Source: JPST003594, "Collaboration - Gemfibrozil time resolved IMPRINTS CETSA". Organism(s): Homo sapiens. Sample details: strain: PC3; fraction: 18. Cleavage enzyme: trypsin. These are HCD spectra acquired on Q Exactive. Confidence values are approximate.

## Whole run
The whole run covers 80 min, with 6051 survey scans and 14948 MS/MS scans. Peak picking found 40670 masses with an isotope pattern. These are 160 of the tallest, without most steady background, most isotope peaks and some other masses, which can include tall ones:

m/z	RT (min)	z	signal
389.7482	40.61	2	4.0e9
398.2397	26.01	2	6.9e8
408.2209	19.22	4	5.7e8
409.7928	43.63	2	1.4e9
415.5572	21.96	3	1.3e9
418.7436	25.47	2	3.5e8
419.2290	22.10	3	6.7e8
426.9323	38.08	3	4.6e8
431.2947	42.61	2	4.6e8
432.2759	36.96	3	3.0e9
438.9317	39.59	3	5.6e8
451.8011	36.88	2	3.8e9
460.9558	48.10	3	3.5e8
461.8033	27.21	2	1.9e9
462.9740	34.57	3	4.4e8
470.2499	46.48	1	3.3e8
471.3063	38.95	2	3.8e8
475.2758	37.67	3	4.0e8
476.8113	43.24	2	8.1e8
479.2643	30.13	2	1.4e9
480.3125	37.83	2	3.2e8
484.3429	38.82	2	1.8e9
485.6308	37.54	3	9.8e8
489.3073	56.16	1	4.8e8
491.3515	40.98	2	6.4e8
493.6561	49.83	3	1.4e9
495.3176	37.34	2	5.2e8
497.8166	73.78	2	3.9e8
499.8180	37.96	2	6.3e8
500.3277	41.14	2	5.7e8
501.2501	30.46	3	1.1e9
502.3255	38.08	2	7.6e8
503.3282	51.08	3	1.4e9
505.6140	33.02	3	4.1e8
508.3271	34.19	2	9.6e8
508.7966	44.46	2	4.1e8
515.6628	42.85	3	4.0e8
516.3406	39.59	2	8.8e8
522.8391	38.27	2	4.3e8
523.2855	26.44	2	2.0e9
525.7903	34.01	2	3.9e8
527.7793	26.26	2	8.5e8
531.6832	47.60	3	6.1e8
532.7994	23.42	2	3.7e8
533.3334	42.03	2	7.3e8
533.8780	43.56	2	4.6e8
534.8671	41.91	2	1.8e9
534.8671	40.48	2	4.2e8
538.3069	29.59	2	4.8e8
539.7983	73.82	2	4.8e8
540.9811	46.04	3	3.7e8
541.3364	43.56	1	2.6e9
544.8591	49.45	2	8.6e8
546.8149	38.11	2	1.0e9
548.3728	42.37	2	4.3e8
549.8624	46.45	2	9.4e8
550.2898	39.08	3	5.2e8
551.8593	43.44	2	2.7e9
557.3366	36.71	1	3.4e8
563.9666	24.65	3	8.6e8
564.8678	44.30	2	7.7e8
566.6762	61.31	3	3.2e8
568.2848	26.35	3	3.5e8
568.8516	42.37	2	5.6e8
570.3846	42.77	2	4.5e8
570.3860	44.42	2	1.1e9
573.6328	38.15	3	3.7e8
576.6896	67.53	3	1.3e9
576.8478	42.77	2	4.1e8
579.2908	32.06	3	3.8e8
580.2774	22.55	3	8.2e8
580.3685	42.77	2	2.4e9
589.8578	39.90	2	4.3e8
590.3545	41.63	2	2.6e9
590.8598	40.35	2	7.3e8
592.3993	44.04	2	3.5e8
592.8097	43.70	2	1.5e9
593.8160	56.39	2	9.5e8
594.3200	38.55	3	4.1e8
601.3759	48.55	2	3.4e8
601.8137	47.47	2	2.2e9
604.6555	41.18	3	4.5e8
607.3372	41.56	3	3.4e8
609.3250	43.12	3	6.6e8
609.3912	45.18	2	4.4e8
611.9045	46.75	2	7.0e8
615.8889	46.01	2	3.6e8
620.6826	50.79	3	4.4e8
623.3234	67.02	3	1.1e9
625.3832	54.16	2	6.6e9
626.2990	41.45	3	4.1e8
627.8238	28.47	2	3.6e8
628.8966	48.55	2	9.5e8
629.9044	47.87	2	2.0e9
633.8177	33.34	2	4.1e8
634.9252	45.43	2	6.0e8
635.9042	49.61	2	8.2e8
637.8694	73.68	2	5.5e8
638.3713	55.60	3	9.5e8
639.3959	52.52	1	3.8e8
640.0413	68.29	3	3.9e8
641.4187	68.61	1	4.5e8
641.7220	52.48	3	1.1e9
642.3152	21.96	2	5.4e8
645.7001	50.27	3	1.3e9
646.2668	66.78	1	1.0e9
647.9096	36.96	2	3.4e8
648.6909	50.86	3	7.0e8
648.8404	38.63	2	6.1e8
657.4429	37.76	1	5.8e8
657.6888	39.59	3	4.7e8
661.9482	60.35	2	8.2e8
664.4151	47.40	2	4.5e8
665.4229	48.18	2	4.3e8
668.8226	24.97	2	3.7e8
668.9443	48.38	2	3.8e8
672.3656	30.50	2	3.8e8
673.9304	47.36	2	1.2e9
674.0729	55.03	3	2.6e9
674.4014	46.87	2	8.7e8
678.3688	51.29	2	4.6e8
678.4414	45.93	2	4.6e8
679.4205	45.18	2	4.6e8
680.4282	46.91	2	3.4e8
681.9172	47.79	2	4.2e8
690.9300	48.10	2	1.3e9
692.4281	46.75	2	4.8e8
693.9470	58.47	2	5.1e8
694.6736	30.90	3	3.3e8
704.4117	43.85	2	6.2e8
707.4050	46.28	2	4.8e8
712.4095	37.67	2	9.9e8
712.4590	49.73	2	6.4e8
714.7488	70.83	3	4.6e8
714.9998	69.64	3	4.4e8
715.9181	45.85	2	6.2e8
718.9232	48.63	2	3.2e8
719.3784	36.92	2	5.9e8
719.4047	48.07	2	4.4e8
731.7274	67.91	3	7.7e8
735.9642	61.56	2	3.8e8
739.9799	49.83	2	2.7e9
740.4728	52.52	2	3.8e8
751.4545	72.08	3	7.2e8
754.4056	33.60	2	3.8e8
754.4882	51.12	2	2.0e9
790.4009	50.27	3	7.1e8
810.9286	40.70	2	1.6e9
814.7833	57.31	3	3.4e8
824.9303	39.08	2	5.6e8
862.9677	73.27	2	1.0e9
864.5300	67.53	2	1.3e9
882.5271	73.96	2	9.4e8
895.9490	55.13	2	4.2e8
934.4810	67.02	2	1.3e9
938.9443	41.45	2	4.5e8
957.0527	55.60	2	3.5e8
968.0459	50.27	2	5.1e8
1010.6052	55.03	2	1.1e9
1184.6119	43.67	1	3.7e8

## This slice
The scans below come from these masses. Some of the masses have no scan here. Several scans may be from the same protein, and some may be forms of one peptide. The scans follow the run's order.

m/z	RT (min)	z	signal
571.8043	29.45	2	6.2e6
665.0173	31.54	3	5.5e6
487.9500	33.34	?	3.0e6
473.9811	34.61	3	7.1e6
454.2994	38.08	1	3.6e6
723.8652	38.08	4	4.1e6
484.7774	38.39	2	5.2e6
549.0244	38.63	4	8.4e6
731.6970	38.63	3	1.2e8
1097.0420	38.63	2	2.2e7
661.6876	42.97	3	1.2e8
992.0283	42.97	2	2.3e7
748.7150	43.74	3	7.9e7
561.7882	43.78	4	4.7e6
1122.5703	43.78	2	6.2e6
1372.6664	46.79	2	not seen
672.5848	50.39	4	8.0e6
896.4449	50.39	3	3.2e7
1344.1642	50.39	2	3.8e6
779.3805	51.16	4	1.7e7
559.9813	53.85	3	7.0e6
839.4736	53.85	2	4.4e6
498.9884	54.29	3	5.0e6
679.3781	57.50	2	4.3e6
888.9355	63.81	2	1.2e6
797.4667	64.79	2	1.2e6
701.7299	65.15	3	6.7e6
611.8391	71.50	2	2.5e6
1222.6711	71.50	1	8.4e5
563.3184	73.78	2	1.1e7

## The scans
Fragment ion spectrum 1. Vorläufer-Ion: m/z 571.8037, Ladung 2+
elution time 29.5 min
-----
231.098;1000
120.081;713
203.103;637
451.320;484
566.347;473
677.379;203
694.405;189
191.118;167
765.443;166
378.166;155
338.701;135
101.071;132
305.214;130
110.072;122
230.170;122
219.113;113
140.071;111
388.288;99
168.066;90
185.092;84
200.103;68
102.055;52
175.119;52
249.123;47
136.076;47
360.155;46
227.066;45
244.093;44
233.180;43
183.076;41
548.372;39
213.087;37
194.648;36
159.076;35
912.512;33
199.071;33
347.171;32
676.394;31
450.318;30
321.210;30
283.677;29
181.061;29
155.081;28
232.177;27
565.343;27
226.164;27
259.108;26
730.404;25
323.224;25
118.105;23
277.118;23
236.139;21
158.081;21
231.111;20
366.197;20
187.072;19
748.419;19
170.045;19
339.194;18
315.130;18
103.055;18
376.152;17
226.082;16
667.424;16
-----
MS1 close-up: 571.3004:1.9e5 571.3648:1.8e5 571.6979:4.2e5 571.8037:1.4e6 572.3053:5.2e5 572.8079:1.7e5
Suggested sequence: TEFAQDK(tmtpro), high
Protein: tRNA (adenine(58)-N(1))-methyltransferase non-catalytic subunit TRM6 (TRMT6, Q9UJA5)
Peak assignments: 101.071: imm. Q | 102.055: imm. E | 120.081: imm. F | 191.118: internal FA-CO | 200.103: internal AQ | 203.103: a2 | 213.087: b2-H2O | 219.113: internal FA | 231.098: b2 | 244.093: internal QD | 249.123: internal EF-CO | 259.108: internal EF-H2O | 277.118: internal EF | 305.214: intact tag | 315.130: internal AQD | 347.171: internal FAQ | 360.155: b3-H2O | 378.166: b3 | 451.320: y1 | 566.347: y2 | 676.394: y3-H2O | 677.379: y3-NH3 | 694.405: y3 | 748.419: y4-NH3 | 765.443: y4 | 912.512: y5

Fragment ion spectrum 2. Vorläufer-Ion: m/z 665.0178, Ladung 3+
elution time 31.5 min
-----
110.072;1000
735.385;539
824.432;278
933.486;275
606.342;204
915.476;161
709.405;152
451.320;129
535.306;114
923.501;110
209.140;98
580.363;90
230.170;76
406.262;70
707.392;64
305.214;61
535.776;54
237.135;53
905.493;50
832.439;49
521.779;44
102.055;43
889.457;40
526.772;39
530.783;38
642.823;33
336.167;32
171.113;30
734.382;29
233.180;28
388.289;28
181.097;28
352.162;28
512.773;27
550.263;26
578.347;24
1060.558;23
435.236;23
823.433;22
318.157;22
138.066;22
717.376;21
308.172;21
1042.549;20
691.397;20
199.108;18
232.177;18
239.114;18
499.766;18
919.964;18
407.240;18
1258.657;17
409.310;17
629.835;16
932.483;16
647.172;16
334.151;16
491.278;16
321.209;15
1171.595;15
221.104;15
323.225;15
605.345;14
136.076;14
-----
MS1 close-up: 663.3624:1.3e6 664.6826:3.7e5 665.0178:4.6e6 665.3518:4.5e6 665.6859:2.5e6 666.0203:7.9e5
Suggested sequence: (tmtpro)-TEAEPTHVN(deam)EEK(tmtpro), high
Protein: A-kinase anchor protein 12 (AKAP12, Q02952)
Peak assignments: 102.055: imm. E | 110.072: imm. H | 171.113: internal PT-CO | 181.097: internal PT-H2O | 199.108: internal PT | 209.140: internal HV-CO | 221.104: internal TH-H2O | 237.135: internal HV | 239.114: internal TH | 305.214: intact tag | 318.157: internal PTH-H2O | 336.167: internal PTH | 352.162: internal HVN(deam) | 406.262: b1 | 435.236: internal PTHV | 451.320: y1 | 521.779: y6-H2O²⁺ | 526.772: b7-H2O²⁺ | 530.783: y6²⁺ | 535.306: b2 | 535.776: b7²⁺ | 550.263: internal PTHVN(deam) | 578.347: a3 | 580.363: y2 | 606.342: b3 | 629.835: y8²⁺ | 642.823: b9²⁺ | 691.397: y3-H2O | 707.392: a4 | 709.405: y3 | 717.376: b4-H2O | 735.385: b4 | 824.432: y4 | 832.439: b5 | 905.493: y5-H2O | 915.476: b6-H2O | 923.501: y5 | 933.486: b6 | 1042.549: y6-H2O | 1060.558: y6 | 1258.657: y8

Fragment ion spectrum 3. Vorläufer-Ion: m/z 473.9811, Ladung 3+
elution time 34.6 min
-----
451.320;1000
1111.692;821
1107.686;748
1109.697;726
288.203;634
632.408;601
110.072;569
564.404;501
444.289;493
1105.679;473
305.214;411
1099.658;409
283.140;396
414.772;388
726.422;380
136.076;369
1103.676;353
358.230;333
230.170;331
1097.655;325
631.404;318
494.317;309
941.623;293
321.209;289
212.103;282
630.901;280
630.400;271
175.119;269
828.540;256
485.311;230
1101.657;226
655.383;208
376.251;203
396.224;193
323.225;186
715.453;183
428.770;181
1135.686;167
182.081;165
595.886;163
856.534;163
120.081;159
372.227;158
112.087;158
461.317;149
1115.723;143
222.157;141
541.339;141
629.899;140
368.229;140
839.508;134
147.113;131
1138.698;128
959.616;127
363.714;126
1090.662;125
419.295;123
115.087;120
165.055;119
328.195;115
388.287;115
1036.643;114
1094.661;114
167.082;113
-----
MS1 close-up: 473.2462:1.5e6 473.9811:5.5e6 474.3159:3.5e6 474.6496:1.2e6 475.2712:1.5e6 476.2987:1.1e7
Suggested sequence: (tmtpro)-RPNAILK(tmtpro), fairly high
Protein: MAP kinase-activated protein kinase 2 (MAPKAPK2, P49137)
Peak assignments: 112.087: imm. R-NH3 | 305.214: intact tag | 328.195: b3-NH3²⁺ | 363.714: b4-NH3²⁺ | 372.227: b4²⁺ | 428.770: b5²⁺ | 451.320: y1 | 461.317: b1 | 485.311: b6²⁺ | 541.339: b2-NH3 | 564.404: y2 | 655.383: b3-NH3 | 726.422: b4-NH3 | 828.540: a5 | 839.508: b5-NH3 | 856.534: b5 | 959.616: y6

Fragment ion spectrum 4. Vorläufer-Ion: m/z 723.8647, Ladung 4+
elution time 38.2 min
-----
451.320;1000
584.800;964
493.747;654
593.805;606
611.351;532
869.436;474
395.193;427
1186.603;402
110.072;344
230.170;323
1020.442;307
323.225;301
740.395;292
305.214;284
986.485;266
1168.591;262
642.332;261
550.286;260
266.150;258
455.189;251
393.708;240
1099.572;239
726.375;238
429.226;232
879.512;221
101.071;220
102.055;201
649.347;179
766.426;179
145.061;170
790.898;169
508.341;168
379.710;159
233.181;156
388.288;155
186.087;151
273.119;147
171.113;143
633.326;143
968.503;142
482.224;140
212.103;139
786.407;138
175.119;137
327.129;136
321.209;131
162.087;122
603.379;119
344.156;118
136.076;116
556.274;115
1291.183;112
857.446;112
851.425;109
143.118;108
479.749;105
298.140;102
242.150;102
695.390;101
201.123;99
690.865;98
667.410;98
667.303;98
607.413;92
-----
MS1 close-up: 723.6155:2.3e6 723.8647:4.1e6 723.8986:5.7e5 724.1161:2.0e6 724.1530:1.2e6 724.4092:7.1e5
Suggested sequence: (tmtpro)-EQSHAEISPPAESGQAVEEC(cam)K(tmtpro) at M+1, high
Protein: A-kinase anchor protein 12 (AKAP12, Q02952)
Peak assignments: 101.071: imm. Q | 102.055: imm. E | 110.072: imm. H | 143.118: internal AV-CO | 145.061: internal SG | 171.113: internal AV | 186.087: internal GQ | 201.123: internal IS | 266.150: internal PPA | 273.119: internal SGQ | 298.140: internal PAE | 305.214: intact tag | 344.156: internal SGQA | 393.708: b4²⁺ | 395.193: internal PPAE | 429.226: b5²⁺ | 451.320: y1 | 482.224: internal PPAES | 493.747: b6²⁺ | 550.286: b7²⁺ | 584.800: b8-H2O²⁺ | 593.805: b8²⁺ | 611.351: y2 | 633.326: b9-H2O²⁺ | 642.332: b9²⁺ | 649.347: b3 | 690.865: b10²⁺ | 726.375: b11²⁺ | 740.395: y3 | 786.407: b4 | 790.898: b12²⁺ | 851.425: y4-H2O | 857.446: b5 | 869.436: y4 | 968.503: y5 | 986.485: b6 | 1099.572: b7 | 1168.591: b8-H2O | 1186.603: b8

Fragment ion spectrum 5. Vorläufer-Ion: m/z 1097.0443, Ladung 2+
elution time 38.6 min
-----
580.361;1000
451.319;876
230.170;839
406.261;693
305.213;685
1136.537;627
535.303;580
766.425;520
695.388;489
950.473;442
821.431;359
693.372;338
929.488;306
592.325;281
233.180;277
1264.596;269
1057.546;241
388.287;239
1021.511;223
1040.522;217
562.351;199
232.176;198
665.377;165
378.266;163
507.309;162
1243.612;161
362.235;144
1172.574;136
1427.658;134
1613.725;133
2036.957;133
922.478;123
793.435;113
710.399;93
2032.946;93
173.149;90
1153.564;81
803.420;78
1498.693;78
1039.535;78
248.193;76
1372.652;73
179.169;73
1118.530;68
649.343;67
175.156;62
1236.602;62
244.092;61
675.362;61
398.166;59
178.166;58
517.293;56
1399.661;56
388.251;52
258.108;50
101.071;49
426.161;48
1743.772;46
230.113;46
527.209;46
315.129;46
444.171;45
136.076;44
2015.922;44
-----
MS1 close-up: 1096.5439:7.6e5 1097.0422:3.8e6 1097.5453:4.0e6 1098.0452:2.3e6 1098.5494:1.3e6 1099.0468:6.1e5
Suggested sequence: (tmtpro)-TEGTQEADQYADEK(tmtpro), high
Protein: A-kinase anchor protein 12 (AKAP12, Q02952)
Peak assignments: 101.071: imm. Q | 136.076: imm. Y | 230.113: internal TQ | 244.092: internal DQ | 258.108: internal QE | 305.213: intact tag | 315.129: internal ADQ | 378.266: a1 | 406.261: b1 | 444.171: internal QEAD | 451.319: y1 | 507.309: a2 | 517.293: b2-H2O | 535.303: b2 | 562.351: y2-H2O | 580.361: y2 | 592.325: b3 | 665.377: a4 | 675.362: b4-H2O | 693.372: b4 | 695.388: y3 | 766.425: y4 | 793.435: a5 | 803.420: b5-H2O | 821.431: b5 | 922.478: a6 | 929.488: y5 | 950.473: b6 | 1021.511: b7 | 1039.535: y6-H2O | 1040.522: y6-NH3 | 1057.546: y6 | 1118.530: b8-H2O | 1136.537: b8 | 1172.574: y7 | 1236.602: a9 | 1243.612: y8 | 1264.596: b9 | 1372.652: y9 | 1399.661: a10 | 1427.658: b10 | 1498.693: b11 | 1613.725: b12

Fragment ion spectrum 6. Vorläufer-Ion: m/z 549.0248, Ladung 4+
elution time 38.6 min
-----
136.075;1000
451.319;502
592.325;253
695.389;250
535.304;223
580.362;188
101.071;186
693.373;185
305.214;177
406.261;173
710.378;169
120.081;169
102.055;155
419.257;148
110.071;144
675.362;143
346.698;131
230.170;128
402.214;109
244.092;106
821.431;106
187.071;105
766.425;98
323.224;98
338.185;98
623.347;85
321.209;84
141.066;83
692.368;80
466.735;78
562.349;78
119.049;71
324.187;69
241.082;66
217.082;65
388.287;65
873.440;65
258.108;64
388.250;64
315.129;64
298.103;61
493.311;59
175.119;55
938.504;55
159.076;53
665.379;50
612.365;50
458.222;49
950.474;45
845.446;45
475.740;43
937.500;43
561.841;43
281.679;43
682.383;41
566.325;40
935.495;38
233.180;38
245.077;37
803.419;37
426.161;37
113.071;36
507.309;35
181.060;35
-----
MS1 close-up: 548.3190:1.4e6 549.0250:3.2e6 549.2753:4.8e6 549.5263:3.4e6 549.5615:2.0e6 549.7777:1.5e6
The same neutral mass as scan 5, at another charge and at about the same time. The peaks in common include scan 5's b3, b4, b5, b6, y1, y2, y3 and y4.
Suggested sequence: (tmtpro)-TEGTQEADQYADEK(tmtpro), high
Protein: A-kinase anchor protein 12 (AKAP12, Q02952)
Peak assignments: 101.071: imm. Q | 102.055: imm. E | 136.075: imm. Y | 141.066: internal GT-H2O | 159.076: internal GT | 187.071: internal EG | 217.082: internal DE-CO | 244.092: internal DQ | 245.077: internal DE | 258.108: internal QE | 281.679: y2-H2O²⁺ | 305.214: intact tag | 315.129: internal ADQ | 406.261: b1 | 451.319: y1 | 507.309: a2 | 535.304: b2 | 562.349: y2-H2O | 580.362: y2 | 592.325: b3 | 665.379: a4 | 675.362: b4-H2O | 693.373: b4 | 695.389: y3 | 766.425: y4 | 803.419: b5-H2O | 821.431: b5 | 950.474: b6

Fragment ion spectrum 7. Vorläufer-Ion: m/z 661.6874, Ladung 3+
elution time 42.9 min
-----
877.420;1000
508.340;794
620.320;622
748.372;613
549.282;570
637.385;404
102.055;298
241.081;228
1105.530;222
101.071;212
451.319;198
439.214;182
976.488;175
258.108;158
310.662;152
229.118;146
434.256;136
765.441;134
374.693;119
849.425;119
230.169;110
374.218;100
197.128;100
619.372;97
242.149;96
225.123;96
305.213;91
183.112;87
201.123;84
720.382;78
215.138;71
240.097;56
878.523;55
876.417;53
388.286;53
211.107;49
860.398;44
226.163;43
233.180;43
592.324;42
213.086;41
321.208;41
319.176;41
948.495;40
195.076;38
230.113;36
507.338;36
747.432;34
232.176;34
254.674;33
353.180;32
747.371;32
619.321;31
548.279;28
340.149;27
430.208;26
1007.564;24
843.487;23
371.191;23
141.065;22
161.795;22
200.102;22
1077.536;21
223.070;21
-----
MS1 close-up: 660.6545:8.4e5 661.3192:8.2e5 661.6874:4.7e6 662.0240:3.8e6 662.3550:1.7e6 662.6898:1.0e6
Suggested sequence: (tmtpro)-EDAQEVELQEGK(tmtpro), high
Protein: A-kinase anchor protein 12 (AKAP12, Q02952)
Peak assignments: 101.071: imm. Q | 102.055: imm. E | 200.102: internal AQ | 201.123: internal EV-CO | 211.107: internal EV-H2O | 226.163: y1²⁺ | 229.118: internal EV | 230.113: internal QE-CO | 240.097: internal QE-H2O | 242.149: internal LQ | 254.674: y2²⁺ | 258.108: internal QE | 305.213: intact tag | 353.180: internal ELQ-H2O | 371.191: internal ELQ | 374.218: y4-H2O²⁺ | 434.256: b1 | 451.319: y1 | 508.340: y2 | 549.282: b2 | 592.324: a3 | 619.372: y3-H2O | 620.320: b3 | 637.385: y3 | 720.382: a4 | 747.432: y4-H2O | 748.372: b4 | 765.441: y4 | 849.425: a5 | 860.398: b5-NH3 | 877.420: b5 | 878.523: y5 | 948.495: a6 | 976.488: b6 | 1007.564: y6 | 1077.536: a7 | 1105.530: b7

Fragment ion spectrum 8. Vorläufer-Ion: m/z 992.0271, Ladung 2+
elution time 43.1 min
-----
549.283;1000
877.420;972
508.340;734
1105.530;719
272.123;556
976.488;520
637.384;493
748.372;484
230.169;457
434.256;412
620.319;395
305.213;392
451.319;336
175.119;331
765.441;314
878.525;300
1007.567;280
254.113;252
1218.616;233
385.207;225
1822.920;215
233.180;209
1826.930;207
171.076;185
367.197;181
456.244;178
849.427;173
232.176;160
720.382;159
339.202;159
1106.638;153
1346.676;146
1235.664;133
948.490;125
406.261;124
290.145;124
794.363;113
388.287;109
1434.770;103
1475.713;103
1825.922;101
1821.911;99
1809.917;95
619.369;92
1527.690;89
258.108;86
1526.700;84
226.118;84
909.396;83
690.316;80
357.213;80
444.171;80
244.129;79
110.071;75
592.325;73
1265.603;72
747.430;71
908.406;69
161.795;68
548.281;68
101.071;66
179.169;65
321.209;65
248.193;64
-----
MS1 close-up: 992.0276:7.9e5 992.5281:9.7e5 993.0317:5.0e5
Same neutral mass as scan 7, in a different charge state and at about the same time. Shared peaks include scan 7's b6, b7, y1, y2, y3, y4, y5 and y6.
Suggested sequence: (tmtpro)-EDAQEVELQEGK(tmtpro), high
Protein: A-kinase anchor protein 12 (AKAP12, Q02952)
Peak assignments: 101.071: imm. Q | 258.108: internal QE | 305.213: intact tag | 406.261: a1 | 434.256: b1 | 444.171: internal DAQE | 451.319: y1 | 508.340: y2 | 549.283: b2 | 592.325: a3 | 619.369: y3-H2O | 620.319: b3 | 637.384: y3 | 720.382: a4 | 747.430: y4-H2O | 748.372: b4 | 765.441: y4 | 849.427: a5 | 877.420: b5 | 878.525: y5 | 948.490: a6 | 976.488: b6 | 1007.567: y6 | 1105.530: b7 | 1106.638: y7 | 1218.616: b8 | 1346.676: b9 | 1434.770: y10 | 1475.713: b10

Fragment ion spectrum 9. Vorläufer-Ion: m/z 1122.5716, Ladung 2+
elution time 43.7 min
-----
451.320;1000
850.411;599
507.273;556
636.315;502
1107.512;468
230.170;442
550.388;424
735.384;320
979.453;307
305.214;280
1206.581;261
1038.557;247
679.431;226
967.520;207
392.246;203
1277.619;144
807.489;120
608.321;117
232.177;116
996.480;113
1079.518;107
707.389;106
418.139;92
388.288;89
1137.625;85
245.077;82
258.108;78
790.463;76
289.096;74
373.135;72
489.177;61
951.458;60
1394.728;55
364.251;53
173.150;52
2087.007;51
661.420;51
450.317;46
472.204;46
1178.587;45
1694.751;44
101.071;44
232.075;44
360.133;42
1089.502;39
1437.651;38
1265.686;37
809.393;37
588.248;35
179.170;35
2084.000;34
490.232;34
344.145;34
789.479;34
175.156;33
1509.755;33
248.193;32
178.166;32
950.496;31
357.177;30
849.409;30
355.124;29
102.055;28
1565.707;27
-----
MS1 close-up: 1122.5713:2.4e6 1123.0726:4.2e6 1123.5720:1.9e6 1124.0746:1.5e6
Suggested sequence: (tmtpro)-SDEVDEQVAC(cam)QEVK(tmtpro), high
Protein: A-kinase anchor protein 12 (AKAP12, Q02952)
Peak assignments: 101.071: imm. Q | 102.055: imm. E | 232.075: internal AC(cam) | 245.077: internal DE | 258.108: internal EQ | 289.096: internal C(cam)Q | 305.214: intact tag | 344.145: internal DEV | 355.124: internal DEQ-H2O | 357.177: internal EQV | 360.133: internal AC(cam)Q | 364.251: a1 | 373.135: internal DEQ | 392.246: b1 | 418.139: internal C(cam)QE | 451.320: y1 | 472.204: internal VDEQ | 489.177: internal AC(cam)QE | 507.273: b2 | 550.388: y2 | 608.321: a3 | 636.315: b3 | 661.420: y3-H2O | 679.431: y3 | 707.389: a4 | 735.384: b4 | 789.479: y4-H2O | 790.463: y4-NH3 | 807.489: y4 | 850.411: b5 | 950.496: y5-NH3 | 951.458: a6 | 967.520: y5 | 979.453: b6 | 1038.557: y6 | 1079.518: a7 | 1089.502: b7-H2O | 1107.512: b7 | 1137.625: y7 | 1178.587: a8 | 1206.581: b8 | 1265.686: y8 | 1277.619: b9 | 1394.728: y9 | 1437.651: b10 | 1509.755: y10 | 1565.707: b11 | 1694.751: b12

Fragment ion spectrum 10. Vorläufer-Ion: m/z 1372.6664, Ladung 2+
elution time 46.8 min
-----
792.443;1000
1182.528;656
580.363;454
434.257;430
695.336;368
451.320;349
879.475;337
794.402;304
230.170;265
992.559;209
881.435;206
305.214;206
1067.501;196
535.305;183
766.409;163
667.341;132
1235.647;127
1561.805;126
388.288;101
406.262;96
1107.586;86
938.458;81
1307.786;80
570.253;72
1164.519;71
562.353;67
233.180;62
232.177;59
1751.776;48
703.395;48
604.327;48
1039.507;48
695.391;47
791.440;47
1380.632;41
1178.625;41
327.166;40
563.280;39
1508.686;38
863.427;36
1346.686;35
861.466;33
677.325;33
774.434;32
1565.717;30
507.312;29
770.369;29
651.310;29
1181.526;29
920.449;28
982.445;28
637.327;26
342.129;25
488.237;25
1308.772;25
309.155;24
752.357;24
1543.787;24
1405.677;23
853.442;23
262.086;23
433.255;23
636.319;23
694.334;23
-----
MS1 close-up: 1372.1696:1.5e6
Suggested sequence: (tmtpro)-ETC(cam)VSGEDPTQGADLSPDEK(tmtpro) at M+1, high
Protein: A-kinase anchor protein 12 (AKAP12, Q02952)
Peak assignments: 262.086: internal TC(cam) | 305.214: intact tag | 309.155: internal PTQ-H2O | 327.166: internal PTQ | 342.129: internal EDP | 406.262: a1 | 434.257: b1 | 451.320: y1 | 507.312: a2 | 535.305: b2 | 562.353: y2-H2O | 570.253: internal PTQGAD | 580.363: y2 | 667.341: a3 | 677.325: b3-H2O | 695.336: b3 | 695.391: y3 | 766.409: a4 | 774.434: y4-H2O | 792.443: y4 | 794.402: b4 | 853.442: a5 | 861.466: y5-H2O | 863.427: b5-H2O | 879.475: y5 | 881.435: b5 | 920.449: b6-H2O | 938.458: b6 | 992.559: y6 | 1039.507: a7 | 1067.501: b7 | 1107.586: y7 | 1164.519: b8-H2O | 1178.625: y8 | 1182.528: b8 | 1235.647: y9 | 1346.686: y10-NH3 | 1380.632: b10 | 1508.686: b11 | 1543.787: y12-H2O | 1561.805: y12 | 1565.717: b12 | 1751.776: b14

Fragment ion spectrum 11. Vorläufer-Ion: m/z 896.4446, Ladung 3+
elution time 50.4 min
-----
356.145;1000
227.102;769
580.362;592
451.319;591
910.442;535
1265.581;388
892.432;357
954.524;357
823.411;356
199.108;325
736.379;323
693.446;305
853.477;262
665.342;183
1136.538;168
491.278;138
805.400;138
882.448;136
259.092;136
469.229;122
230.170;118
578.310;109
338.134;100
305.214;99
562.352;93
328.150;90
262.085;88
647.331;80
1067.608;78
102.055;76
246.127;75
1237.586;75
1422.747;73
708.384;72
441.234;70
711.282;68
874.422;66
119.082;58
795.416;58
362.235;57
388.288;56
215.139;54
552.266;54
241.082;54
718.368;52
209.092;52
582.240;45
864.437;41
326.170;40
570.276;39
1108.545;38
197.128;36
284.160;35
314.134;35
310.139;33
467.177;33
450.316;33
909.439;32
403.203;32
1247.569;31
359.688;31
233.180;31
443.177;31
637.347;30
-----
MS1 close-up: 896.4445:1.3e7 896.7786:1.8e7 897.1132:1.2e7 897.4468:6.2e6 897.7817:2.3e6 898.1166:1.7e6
Suggested sequence: (tmtpro)-GESSASSPEEPEEITC(cam)LEK(tmtpro), high
Protein: A-kinase anchor protein 12 (AKAP12, Q02952)
Peak assignments: 102.055: imm. E | 197.128: internal IT-H2O | 199.108: internal PE-CO | 209.092: internal PE-H2O | 215.139: internal IT | 227.102: internal PE | 241.082: internal EE-H2O | 259.092: internal EE | 262.085: internal TC(cam) | 305.214: intact tag | 314.134: internal SPE | 338.134: internal PEE-H2O | 356.145: internal PEE | 362.235: b1 | 443.177: internal SPEE | 451.319: y1 | 469.229: internal PEEI | 491.278: b2 | 562.352: y2-H2O | 570.276: internal PEEIT | 578.310: b3 | 580.362: y2 | 582.240: internal PEEPE | 637.347: a4 | 647.331: b4-H2O | 665.342: b4 | 693.446: y3 | 708.384: a5 | 711.282: internal PEEPEE | 718.368: b5-H2O | 736.379: b5 | 795.416: a6 | 805.400: b6-H2O | 823.411: b6 | 853.477: y4 | 882.448: a7 | 892.432: b7-H2O | 910.442: b7 | 954.524: y5 | 1067.608: y6 | 1108.545: a9 | 1136.538: b9 | 1237.586: a10 | 1247.569: b10-H2O | 1265.581: b10 | 1422.747: y9

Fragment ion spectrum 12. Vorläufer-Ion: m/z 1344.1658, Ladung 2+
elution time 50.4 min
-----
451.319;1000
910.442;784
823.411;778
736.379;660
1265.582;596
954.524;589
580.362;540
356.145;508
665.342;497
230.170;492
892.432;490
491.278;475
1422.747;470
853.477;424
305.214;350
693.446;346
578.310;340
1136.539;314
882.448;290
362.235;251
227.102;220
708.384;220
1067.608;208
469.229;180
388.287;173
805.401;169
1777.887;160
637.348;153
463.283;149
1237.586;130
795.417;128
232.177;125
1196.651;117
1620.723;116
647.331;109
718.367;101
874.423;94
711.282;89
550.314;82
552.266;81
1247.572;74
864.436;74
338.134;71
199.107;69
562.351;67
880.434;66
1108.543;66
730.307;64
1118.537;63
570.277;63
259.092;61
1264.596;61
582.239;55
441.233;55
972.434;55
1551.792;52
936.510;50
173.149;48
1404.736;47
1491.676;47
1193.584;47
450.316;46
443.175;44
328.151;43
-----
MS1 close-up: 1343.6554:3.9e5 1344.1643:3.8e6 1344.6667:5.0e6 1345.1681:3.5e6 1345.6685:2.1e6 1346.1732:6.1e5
Same neutral mass as scan 11, in a different charge state and at about the same time. Recurring here: that scan's b10, y1, y2, y3, y4, y5, y6 and y9.
Suggested sequence: (tmtpro)-GESSASSPEEPEEITC(cam)LEK(tmtpro), high
Protein: A-kinase anchor protein 12 (AKAP12, Q02952)
Peak assignments: 199.107: internal PE-CO | 227.102: internal PE | 259.092: internal EE | 305.214: intact tag | 338.134: internal PEE-H2O | 356.145: internal PEE | 362.235: b1 | 443.175: internal SPEE | 451.319: y1 | 463.283: a2 | 469.229: internal PEEI | 491.278: b2 | 550.314: a3 | 562.351: y2-H2O | 570.277: internal PEEIT | 578.310: b3 | 580.362: y2 | 582.239: internal PEEPE | 637.348: a4 | 647.331: b4-H2O | 665.342: b4 | 693.446: y3 | 708.384: a5 | 711.282: internal PEEPEE | 718.367: b5-H2O | 730.307: internal PEEITC(cam) | 736.379: b5 | 795.417: a6 | 805.401: b6-H2O | 823.411: b6 | 853.477: y4 | 880.434: y12-H2O²⁺ | 882.448: a7 | 892.432: b7-H2O | 910.442: b7 | 936.510: y5-H2O | 954.524: y5 | 1067.608: y6 | 1108.543: a9 | 1118.537: b9-H2O | 1136.539: b9 | 1196.651: y7 | 1237.586: a10 | 1247.572: b10-H2O | 1265.582: b10 | 1404.736: y9-H2O | 1422.747: y9 | 1491.676: b12 | 1551.792: y10 | 1620.723: b13 | 1777.887: y12

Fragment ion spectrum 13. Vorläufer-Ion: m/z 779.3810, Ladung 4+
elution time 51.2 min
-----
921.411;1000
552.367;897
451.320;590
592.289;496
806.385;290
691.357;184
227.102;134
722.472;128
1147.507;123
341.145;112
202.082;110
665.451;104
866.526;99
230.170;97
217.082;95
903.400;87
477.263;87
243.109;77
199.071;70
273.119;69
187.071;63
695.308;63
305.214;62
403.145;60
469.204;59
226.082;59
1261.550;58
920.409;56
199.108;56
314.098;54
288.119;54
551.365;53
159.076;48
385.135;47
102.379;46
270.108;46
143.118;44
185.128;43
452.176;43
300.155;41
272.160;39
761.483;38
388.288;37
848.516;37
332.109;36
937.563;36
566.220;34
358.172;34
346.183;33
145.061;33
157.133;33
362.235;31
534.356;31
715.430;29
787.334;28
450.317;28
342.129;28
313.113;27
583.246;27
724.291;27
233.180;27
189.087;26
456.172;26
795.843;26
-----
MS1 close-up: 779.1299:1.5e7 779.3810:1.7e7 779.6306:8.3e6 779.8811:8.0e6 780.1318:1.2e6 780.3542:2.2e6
Suggested sequence: (tmtpro)-GDDVDDPENQNSALADTDASGGLTK(tmtpro) at M+1, high
Protein: A-kinase anchor protein 12 (AKAP12, Q02952)
Peak assignments: 145.061: internal SG | 157.133: internal AL-CO | 159.076: internal SA | 185.128: internal AL | 187.071: internal AD | 189.087: internal DT-CO | 199.071: internal DT-H2O | 199.108: internal PE-CO | 202.082: internal NS | 217.082: internal DT | 227.102: internal PE | 243.109: internal NQ | 270.108: internal ADT-H2O | 272.160: internal SAL | 273.119: internal NSA | 288.119: internal ADT | 300.155: internal LAD | 305.214: intact tag | 314.098: internal DTD-H2O | 332.109: internal DTD | 341.145: internal PEN | 342.129: internal DPE | 362.235: b1 | 403.145: internal ADTD | 451.320: y1 | 456.172: internal DPEN | 469.204: internal PENQ | 477.263: b2 | 534.356: y2-H2O | 552.367: y2 | 583.246: internal PENQN | 592.289: b3 | 665.451: y3 | 691.357: b4 | 722.472: y4 | 761.483: y5-H2O | 806.385: b5 | 848.516: y6-H2O | 866.526: y6 | 903.400: b6-H2O | 921.411: b6 | 937.563: y7 | 1147.507: b8 | 1261.550: b9

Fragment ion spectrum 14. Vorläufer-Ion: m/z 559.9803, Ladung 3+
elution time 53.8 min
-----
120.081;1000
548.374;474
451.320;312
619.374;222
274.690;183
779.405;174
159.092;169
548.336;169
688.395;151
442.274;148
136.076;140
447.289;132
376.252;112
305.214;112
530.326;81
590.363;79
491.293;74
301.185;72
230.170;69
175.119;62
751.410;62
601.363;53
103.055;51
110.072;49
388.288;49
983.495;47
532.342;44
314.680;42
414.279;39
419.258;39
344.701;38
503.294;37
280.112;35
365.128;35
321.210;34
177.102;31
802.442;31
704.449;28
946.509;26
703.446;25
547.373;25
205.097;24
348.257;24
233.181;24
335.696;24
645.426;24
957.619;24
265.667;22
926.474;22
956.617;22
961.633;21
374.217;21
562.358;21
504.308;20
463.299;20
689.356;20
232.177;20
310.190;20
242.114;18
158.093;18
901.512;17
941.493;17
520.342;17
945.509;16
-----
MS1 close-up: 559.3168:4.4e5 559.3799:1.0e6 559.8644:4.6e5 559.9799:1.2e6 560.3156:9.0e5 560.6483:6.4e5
Suggested sequence: (tmtpro)-AATAC(cam)FGFPK(tmtpro), high
Protein: tRNA (adenine(58)-N(1))-methyltransferase non-catalytic subunit TRM6 (TRMT6, Q9UJA5)
Peak assignments: 120.081: imm. F | 177.102: internal FG-CO | 205.097: internal FG | 274.690: y2²⁺ | 305.214: intact tag | 348.257: a1 | 365.128: internal C(cam)FG | 376.252: b1 | 447.289: b2 | 451.320: y1 | 520.342: a3 | 530.326: b3-H2O | 548.336: b3 | 548.374: y2 | 601.363: b4-H2O | 619.374: b4 | 751.410: a5 | 779.405: b5 | 926.474: b6 | 983.495: b7

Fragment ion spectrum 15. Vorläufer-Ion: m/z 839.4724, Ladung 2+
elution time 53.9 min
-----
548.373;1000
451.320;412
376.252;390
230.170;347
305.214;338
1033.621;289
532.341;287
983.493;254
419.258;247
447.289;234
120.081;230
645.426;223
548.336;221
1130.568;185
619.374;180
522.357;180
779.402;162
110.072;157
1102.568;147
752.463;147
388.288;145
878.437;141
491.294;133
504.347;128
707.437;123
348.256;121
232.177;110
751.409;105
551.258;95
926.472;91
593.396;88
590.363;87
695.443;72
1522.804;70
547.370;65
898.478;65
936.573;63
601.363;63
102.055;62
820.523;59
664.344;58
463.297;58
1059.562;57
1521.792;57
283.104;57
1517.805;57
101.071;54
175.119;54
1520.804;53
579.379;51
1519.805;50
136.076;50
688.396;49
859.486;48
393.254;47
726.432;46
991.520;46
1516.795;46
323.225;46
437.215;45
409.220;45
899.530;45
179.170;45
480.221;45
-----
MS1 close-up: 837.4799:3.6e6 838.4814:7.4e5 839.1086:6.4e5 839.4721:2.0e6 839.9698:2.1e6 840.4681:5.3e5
The same neutral mass as scan 14, at another charge and at about the same time. Recurring here: that scan's b2, b3, b4, b5, b6, b7, y1 and y2.
Suggested sequence: (tmtpro)-AATAC(cam)FGFPK(tmtpro), fairly high
Protein: tRNA (adenine(58)-N(1))-methyltransferase non-catalytic subunit TRM6 (TRMT6, Q9UJA5)
Peak assignments: 120.081: imm. F | 305.214: intact tag | 348.256: a1 | 376.252: b1 | 447.289: b2 | 451.320: y1 | 548.336: b3 | 548.373: y2 | 601.363: b4-H2O | 619.374: b4 | 695.443: y3 | 751.409: a5 | 752.463: y4 | 779.402: b5 | 898.478: a6 | 899.530: y5 | 926.472: b6 | 983.493: b7 | 1059.562: y6 | 1102.568: a8 | 1130.568: b8

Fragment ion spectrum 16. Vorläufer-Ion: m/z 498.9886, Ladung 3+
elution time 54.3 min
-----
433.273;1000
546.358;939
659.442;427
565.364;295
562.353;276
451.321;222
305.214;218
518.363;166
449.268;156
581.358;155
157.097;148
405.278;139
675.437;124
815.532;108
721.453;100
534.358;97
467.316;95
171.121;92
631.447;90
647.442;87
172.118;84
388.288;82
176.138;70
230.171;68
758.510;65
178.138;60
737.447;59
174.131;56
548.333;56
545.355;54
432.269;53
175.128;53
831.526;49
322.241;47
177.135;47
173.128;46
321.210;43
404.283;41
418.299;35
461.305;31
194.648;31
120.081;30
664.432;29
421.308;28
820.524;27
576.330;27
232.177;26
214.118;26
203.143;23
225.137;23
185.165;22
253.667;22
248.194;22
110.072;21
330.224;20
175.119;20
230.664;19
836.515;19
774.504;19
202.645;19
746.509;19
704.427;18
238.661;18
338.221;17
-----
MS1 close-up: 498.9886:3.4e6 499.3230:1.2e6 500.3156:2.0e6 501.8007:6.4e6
Suggested sequence: (tmtpro)-IGSLVRNK(tmtpro), medium
Protein: KRR1 small subunit processome component homolog (KRR1, Q13601), if the peptide is right
Peak assignments: 305.214: intact tag | 418.299: b1 | 451.321: y1 | 467.316: y5²⁺ | 534.358: a3 | 548.333: y2-NH3 | 562.353: b3 | 565.364: y2 | 647.442: a4 | 675.437: b4 | 746.509: a5 | 774.504: b5

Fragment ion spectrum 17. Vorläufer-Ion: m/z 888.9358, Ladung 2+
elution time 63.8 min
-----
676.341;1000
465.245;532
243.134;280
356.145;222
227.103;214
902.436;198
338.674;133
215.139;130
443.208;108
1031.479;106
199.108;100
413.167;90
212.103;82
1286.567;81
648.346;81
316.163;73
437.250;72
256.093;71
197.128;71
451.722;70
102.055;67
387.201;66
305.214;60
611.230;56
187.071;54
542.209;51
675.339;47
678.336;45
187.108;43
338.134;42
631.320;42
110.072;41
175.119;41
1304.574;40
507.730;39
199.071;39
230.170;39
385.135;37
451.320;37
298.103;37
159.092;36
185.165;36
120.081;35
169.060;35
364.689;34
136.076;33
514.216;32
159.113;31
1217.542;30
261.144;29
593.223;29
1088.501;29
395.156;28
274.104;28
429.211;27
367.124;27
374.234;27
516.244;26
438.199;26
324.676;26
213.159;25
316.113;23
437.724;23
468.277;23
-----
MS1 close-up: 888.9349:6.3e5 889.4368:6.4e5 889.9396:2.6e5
Suggested sequence: (tmtpro)-C(cam)PNPEEGESVLEL, high
Protein: Glucose 1,6-bisphosphate synthase (PGM2L1, Q6PCE3)
Peak assignments: 102.055: imm. E | 159.113: internal SV-CO | 169.060: internal EG-H2O | 185.165: internal VL-CO | 187.071: internal EG | 187.108: internal SV | 199.108: internal PE-CO | 212.103: internal PN | 213.159: internal VL | 227.103: internal PE | 243.134: y2-H2O | 256.093: internal GES-H2O | 261.144: y2 | 274.104: internal GES | 298.103: internal EEG-H2O | 305.214: intact tag | 316.113: internal EEG | 338.134: internal PEE-H2O | 356.145: internal PEE | 413.167: internal PEEG | 437.250: a1 | 438.199: internal PNPE | 465.245: b1 | 542.209: internal PEEGE | 648.346: a3 | 676.341: b3 | 902.436: b5 | 1031.479: b6 | 1088.501: b7 | 1217.542: b8 | 1286.567: b9-H2O | 1304.574: b9

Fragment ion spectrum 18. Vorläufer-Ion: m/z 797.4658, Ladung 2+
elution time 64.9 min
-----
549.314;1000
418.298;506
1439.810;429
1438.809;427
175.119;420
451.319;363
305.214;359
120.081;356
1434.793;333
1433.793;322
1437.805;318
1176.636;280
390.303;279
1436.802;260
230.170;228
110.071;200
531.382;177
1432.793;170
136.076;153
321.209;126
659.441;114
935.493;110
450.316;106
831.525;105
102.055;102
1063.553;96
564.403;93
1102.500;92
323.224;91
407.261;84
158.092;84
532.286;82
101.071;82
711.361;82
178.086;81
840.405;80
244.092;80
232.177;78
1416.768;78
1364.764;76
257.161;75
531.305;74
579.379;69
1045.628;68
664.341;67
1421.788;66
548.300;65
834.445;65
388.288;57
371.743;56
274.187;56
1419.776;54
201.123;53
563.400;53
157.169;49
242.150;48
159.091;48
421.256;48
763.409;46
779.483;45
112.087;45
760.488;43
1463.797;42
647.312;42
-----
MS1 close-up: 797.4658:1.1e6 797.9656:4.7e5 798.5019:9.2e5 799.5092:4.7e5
Suggested sequence: (tmtpro)-IIQTAVDQFVR, high
Protein: A-kinase anchor protein 12 (AKAP12, Q02952)
Peak assignments: 101.071: imm. Q | 112.087: imm. R-NH3 | 120.081: imm. F | 158.092: y1-NH3 | 175.119: y1 | 242.150: internal IQ | 244.092: internal DQ | 257.161: y2-NH3 | 274.187: y2 | 305.214: intact tag | 390.303: a1 | 418.298: b1 | 421.256: y3 | 531.305: y4-H2O | 531.382: b2 | 549.314: y4 | 647.312: y5-NH3 | 659.441: b3 | 664.341: y5 | 760.488: b4 | 763.409: y6 | 831.525: b5 | 834.445: y7 | 935.493: y8 | 1045.628: b7 | 1063.553: y9 | 1176.636: y10

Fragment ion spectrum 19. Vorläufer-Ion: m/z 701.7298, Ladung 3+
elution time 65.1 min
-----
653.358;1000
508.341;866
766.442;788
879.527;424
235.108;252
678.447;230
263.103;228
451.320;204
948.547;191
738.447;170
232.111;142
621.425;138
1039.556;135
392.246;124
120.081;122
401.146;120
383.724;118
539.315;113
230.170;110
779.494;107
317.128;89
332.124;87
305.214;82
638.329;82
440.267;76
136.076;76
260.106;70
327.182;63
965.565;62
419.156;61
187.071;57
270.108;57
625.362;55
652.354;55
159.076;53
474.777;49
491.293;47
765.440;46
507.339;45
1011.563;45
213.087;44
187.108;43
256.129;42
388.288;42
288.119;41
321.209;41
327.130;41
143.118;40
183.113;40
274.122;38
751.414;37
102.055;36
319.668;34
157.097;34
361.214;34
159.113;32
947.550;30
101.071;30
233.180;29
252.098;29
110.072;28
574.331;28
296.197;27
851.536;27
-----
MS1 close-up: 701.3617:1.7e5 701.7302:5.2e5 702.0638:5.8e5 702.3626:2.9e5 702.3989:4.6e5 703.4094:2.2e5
Suggested sequence: (tmtpro)-SFNILC(cam)VGETGIGK(tmtpro), high
Protein: Septin-8 (SEPTIN8, Q92599)
Peak assignments: 102.055: imm. E | 120.081: imm. F | 157.097: internal VG | 159.076: internal TG | 187.071: internal GE | 232.111: internal C(cam)V-CO | 260.106: internal C(cam)V | 270.108: internal GET-H2O | 274.122: internal LC(cam) | 288.119: internal GET | 305.214: intact tag | 317.128: internal C(cam)VG | 392.246: b1 | 451.320: y1 | 508.341: y2 | 539.315: b2 | 621.425: y3 | 625.362: a3 | 653.358: b3 | 678.447: y4 | 738.447: a4 | 766.442: b4 | 779.494: y5 | 851.536: a5 | 879.527: b5 | 947.550: y7-H2O | 965.565: y7 | 1011.563: a6 | 1039.556: b6

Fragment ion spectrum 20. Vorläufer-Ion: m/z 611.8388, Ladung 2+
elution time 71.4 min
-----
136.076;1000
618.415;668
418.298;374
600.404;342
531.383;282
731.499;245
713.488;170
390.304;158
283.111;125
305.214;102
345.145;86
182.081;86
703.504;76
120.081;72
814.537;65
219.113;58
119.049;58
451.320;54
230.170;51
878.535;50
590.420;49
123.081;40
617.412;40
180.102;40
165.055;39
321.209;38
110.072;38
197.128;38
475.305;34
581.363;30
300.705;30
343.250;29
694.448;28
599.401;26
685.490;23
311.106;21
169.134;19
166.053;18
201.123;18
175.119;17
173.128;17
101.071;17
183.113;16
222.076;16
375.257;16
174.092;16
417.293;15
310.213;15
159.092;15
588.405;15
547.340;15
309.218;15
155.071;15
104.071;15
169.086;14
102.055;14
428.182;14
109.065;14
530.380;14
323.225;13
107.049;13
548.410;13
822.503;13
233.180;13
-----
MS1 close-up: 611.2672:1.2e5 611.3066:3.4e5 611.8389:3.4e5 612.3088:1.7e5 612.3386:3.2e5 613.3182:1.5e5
Suggested sequence: (tmtpro)-ILSIM(ox)YY, high
Protein: tRNA (adenine(58)-N(1))-methyltransferase non-catalytic subunit TRM6 (TRMT6, Q9UJA5)
Peak assignments: 136.076: imm. Y | 173.128: internal LS-CO | 182.081: y1 | 183.113: internal LS-H2O | 201.123: internal LS | 283.111: internal M(ox)Y-CO | 305.214: intact tag | 311.106: internal M(ox)Y | 345.145: y2 | 390.304: a1 | 418.298: b1 | 428.182: y3-CH4SO | 531.383: b2 | 590.420: a3 | 600.404: b3-H2O | 618.415: b3 | 703.504: a4 | 713.488: b4-H2O | 731.499: b4 | 814.537: b5-CH4SO | 878.535: b5

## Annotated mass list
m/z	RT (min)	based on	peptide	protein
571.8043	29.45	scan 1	TEFAQDK(tmtpro)	TRMT6
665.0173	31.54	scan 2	(tmtpro)-TEAEPTHVN(deam)EEK(tmtpro)	AKAP12
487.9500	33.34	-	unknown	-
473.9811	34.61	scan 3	(tmtpro)-RPNAILK(tmtpro)	MAPKAPK2
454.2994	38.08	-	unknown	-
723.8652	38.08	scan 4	(tmtpro)-EQSHAEISPPAESGQAVEEC(cam)K(tmtpro) at M+1	AKAP12
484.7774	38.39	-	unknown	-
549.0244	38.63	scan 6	(tmtpro)-TEGTQEADQYADEK(tmtpro)	AKAP12
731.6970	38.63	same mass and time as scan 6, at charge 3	(tmtpro)-TEGTQEADQYADEK(tmtpro)	AKAP12
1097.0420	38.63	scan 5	(tmtpro)-TEGTQEADQYADEK(tmtpro)	AKAP12
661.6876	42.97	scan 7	(tmtpro)-EDAQEVELQEGK(tmtpro)	AKAP12
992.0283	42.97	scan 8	(tmtpro)-EDAQEVELQEGK(tmtpro)	AKAP12
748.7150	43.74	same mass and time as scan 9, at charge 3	(tmtpro)-SDEVDEQVAC(cam)QEVK(tmtpro)	AKAP12
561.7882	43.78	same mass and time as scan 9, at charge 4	(tmtpro)-SDEVDEQVAC(cam)QEVK(tmtpro)	AKAP12
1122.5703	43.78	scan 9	(tmtpro)-SDEVDEQVAC(cam)QEVK(tmtpro)	AKAP12
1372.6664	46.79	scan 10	(tmtpro)-ETC(cam)VSGEDPTQGADLSPDEK(tmtpro) at M+1	AKAP12
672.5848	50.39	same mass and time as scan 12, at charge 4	(tmtpro)-GESSASSPEEPEEITC(cam)LEK(tmtpro)	AKAP12
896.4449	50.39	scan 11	(tmtpro)-GESSASSPEEPEEITC(cam)LEK(tmtpro)	AKAP12
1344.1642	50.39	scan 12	(tmtpro)-GESSASSPEEPEEITC(cam)LEK(tmtpro)	AKAP12
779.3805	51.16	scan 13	(tmtpro)-GDDVDDPENQNSALADTDASGGLTK(tmtpro) at M+1	AKAP12
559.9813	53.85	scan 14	(tmtpro)-AATAC(cam)FGFPK(tmtpro)	TRMT6
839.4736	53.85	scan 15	(tmtpro)-AATAC(cam)FGFPK(tmtpro)	TRMT6
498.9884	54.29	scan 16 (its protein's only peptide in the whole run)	(tmtpro)-IGSLVRNK(tmtpro) (uncertain)	KRR1, if the peptide is right (rests on one peptide)
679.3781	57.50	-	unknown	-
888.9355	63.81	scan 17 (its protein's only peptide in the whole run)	(tmtpro)-C(cam)PNPEEGESVLEL	PGM2L1 (rests on one peptide)
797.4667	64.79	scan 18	(tmtpro)-IIQTAVDQFVR	AKAP12
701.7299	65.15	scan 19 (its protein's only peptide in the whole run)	(tmtpro)-SFNILC(cam)VGETGIGK(tmtpro)	SEPTIN8 (rests on one peptide)
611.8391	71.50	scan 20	(tmtpro)-ILSIM(ox)YY	TRMT6
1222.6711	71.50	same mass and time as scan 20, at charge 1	(tmtpro)-ILSIM(ox)YY	TRMT6
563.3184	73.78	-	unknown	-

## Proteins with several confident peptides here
- Scans 1, 14, 15 and 20: 3 peptides of tRNA (adenine(58)-N(1))-methyltransferase non-catalytic subunit TRM6 (TRMT6, Q9UJA5). These scans cover residues 139-145, 167-173 and 239-248 of its 497 residues.
- Scans 2, 4, 5, 6, 7, 8, 9, 10, 11, 12, 13 and 18: 9 peptides of A-kinase anchor protein 12 (AKAP12, Q02952). These scans cover residues 246-266, 468-487, 563-581, 1261-1274, 1346-1357, 1512-1525, 1553-1563, 1701-1725 and 1739-1750 of its 1782 residues.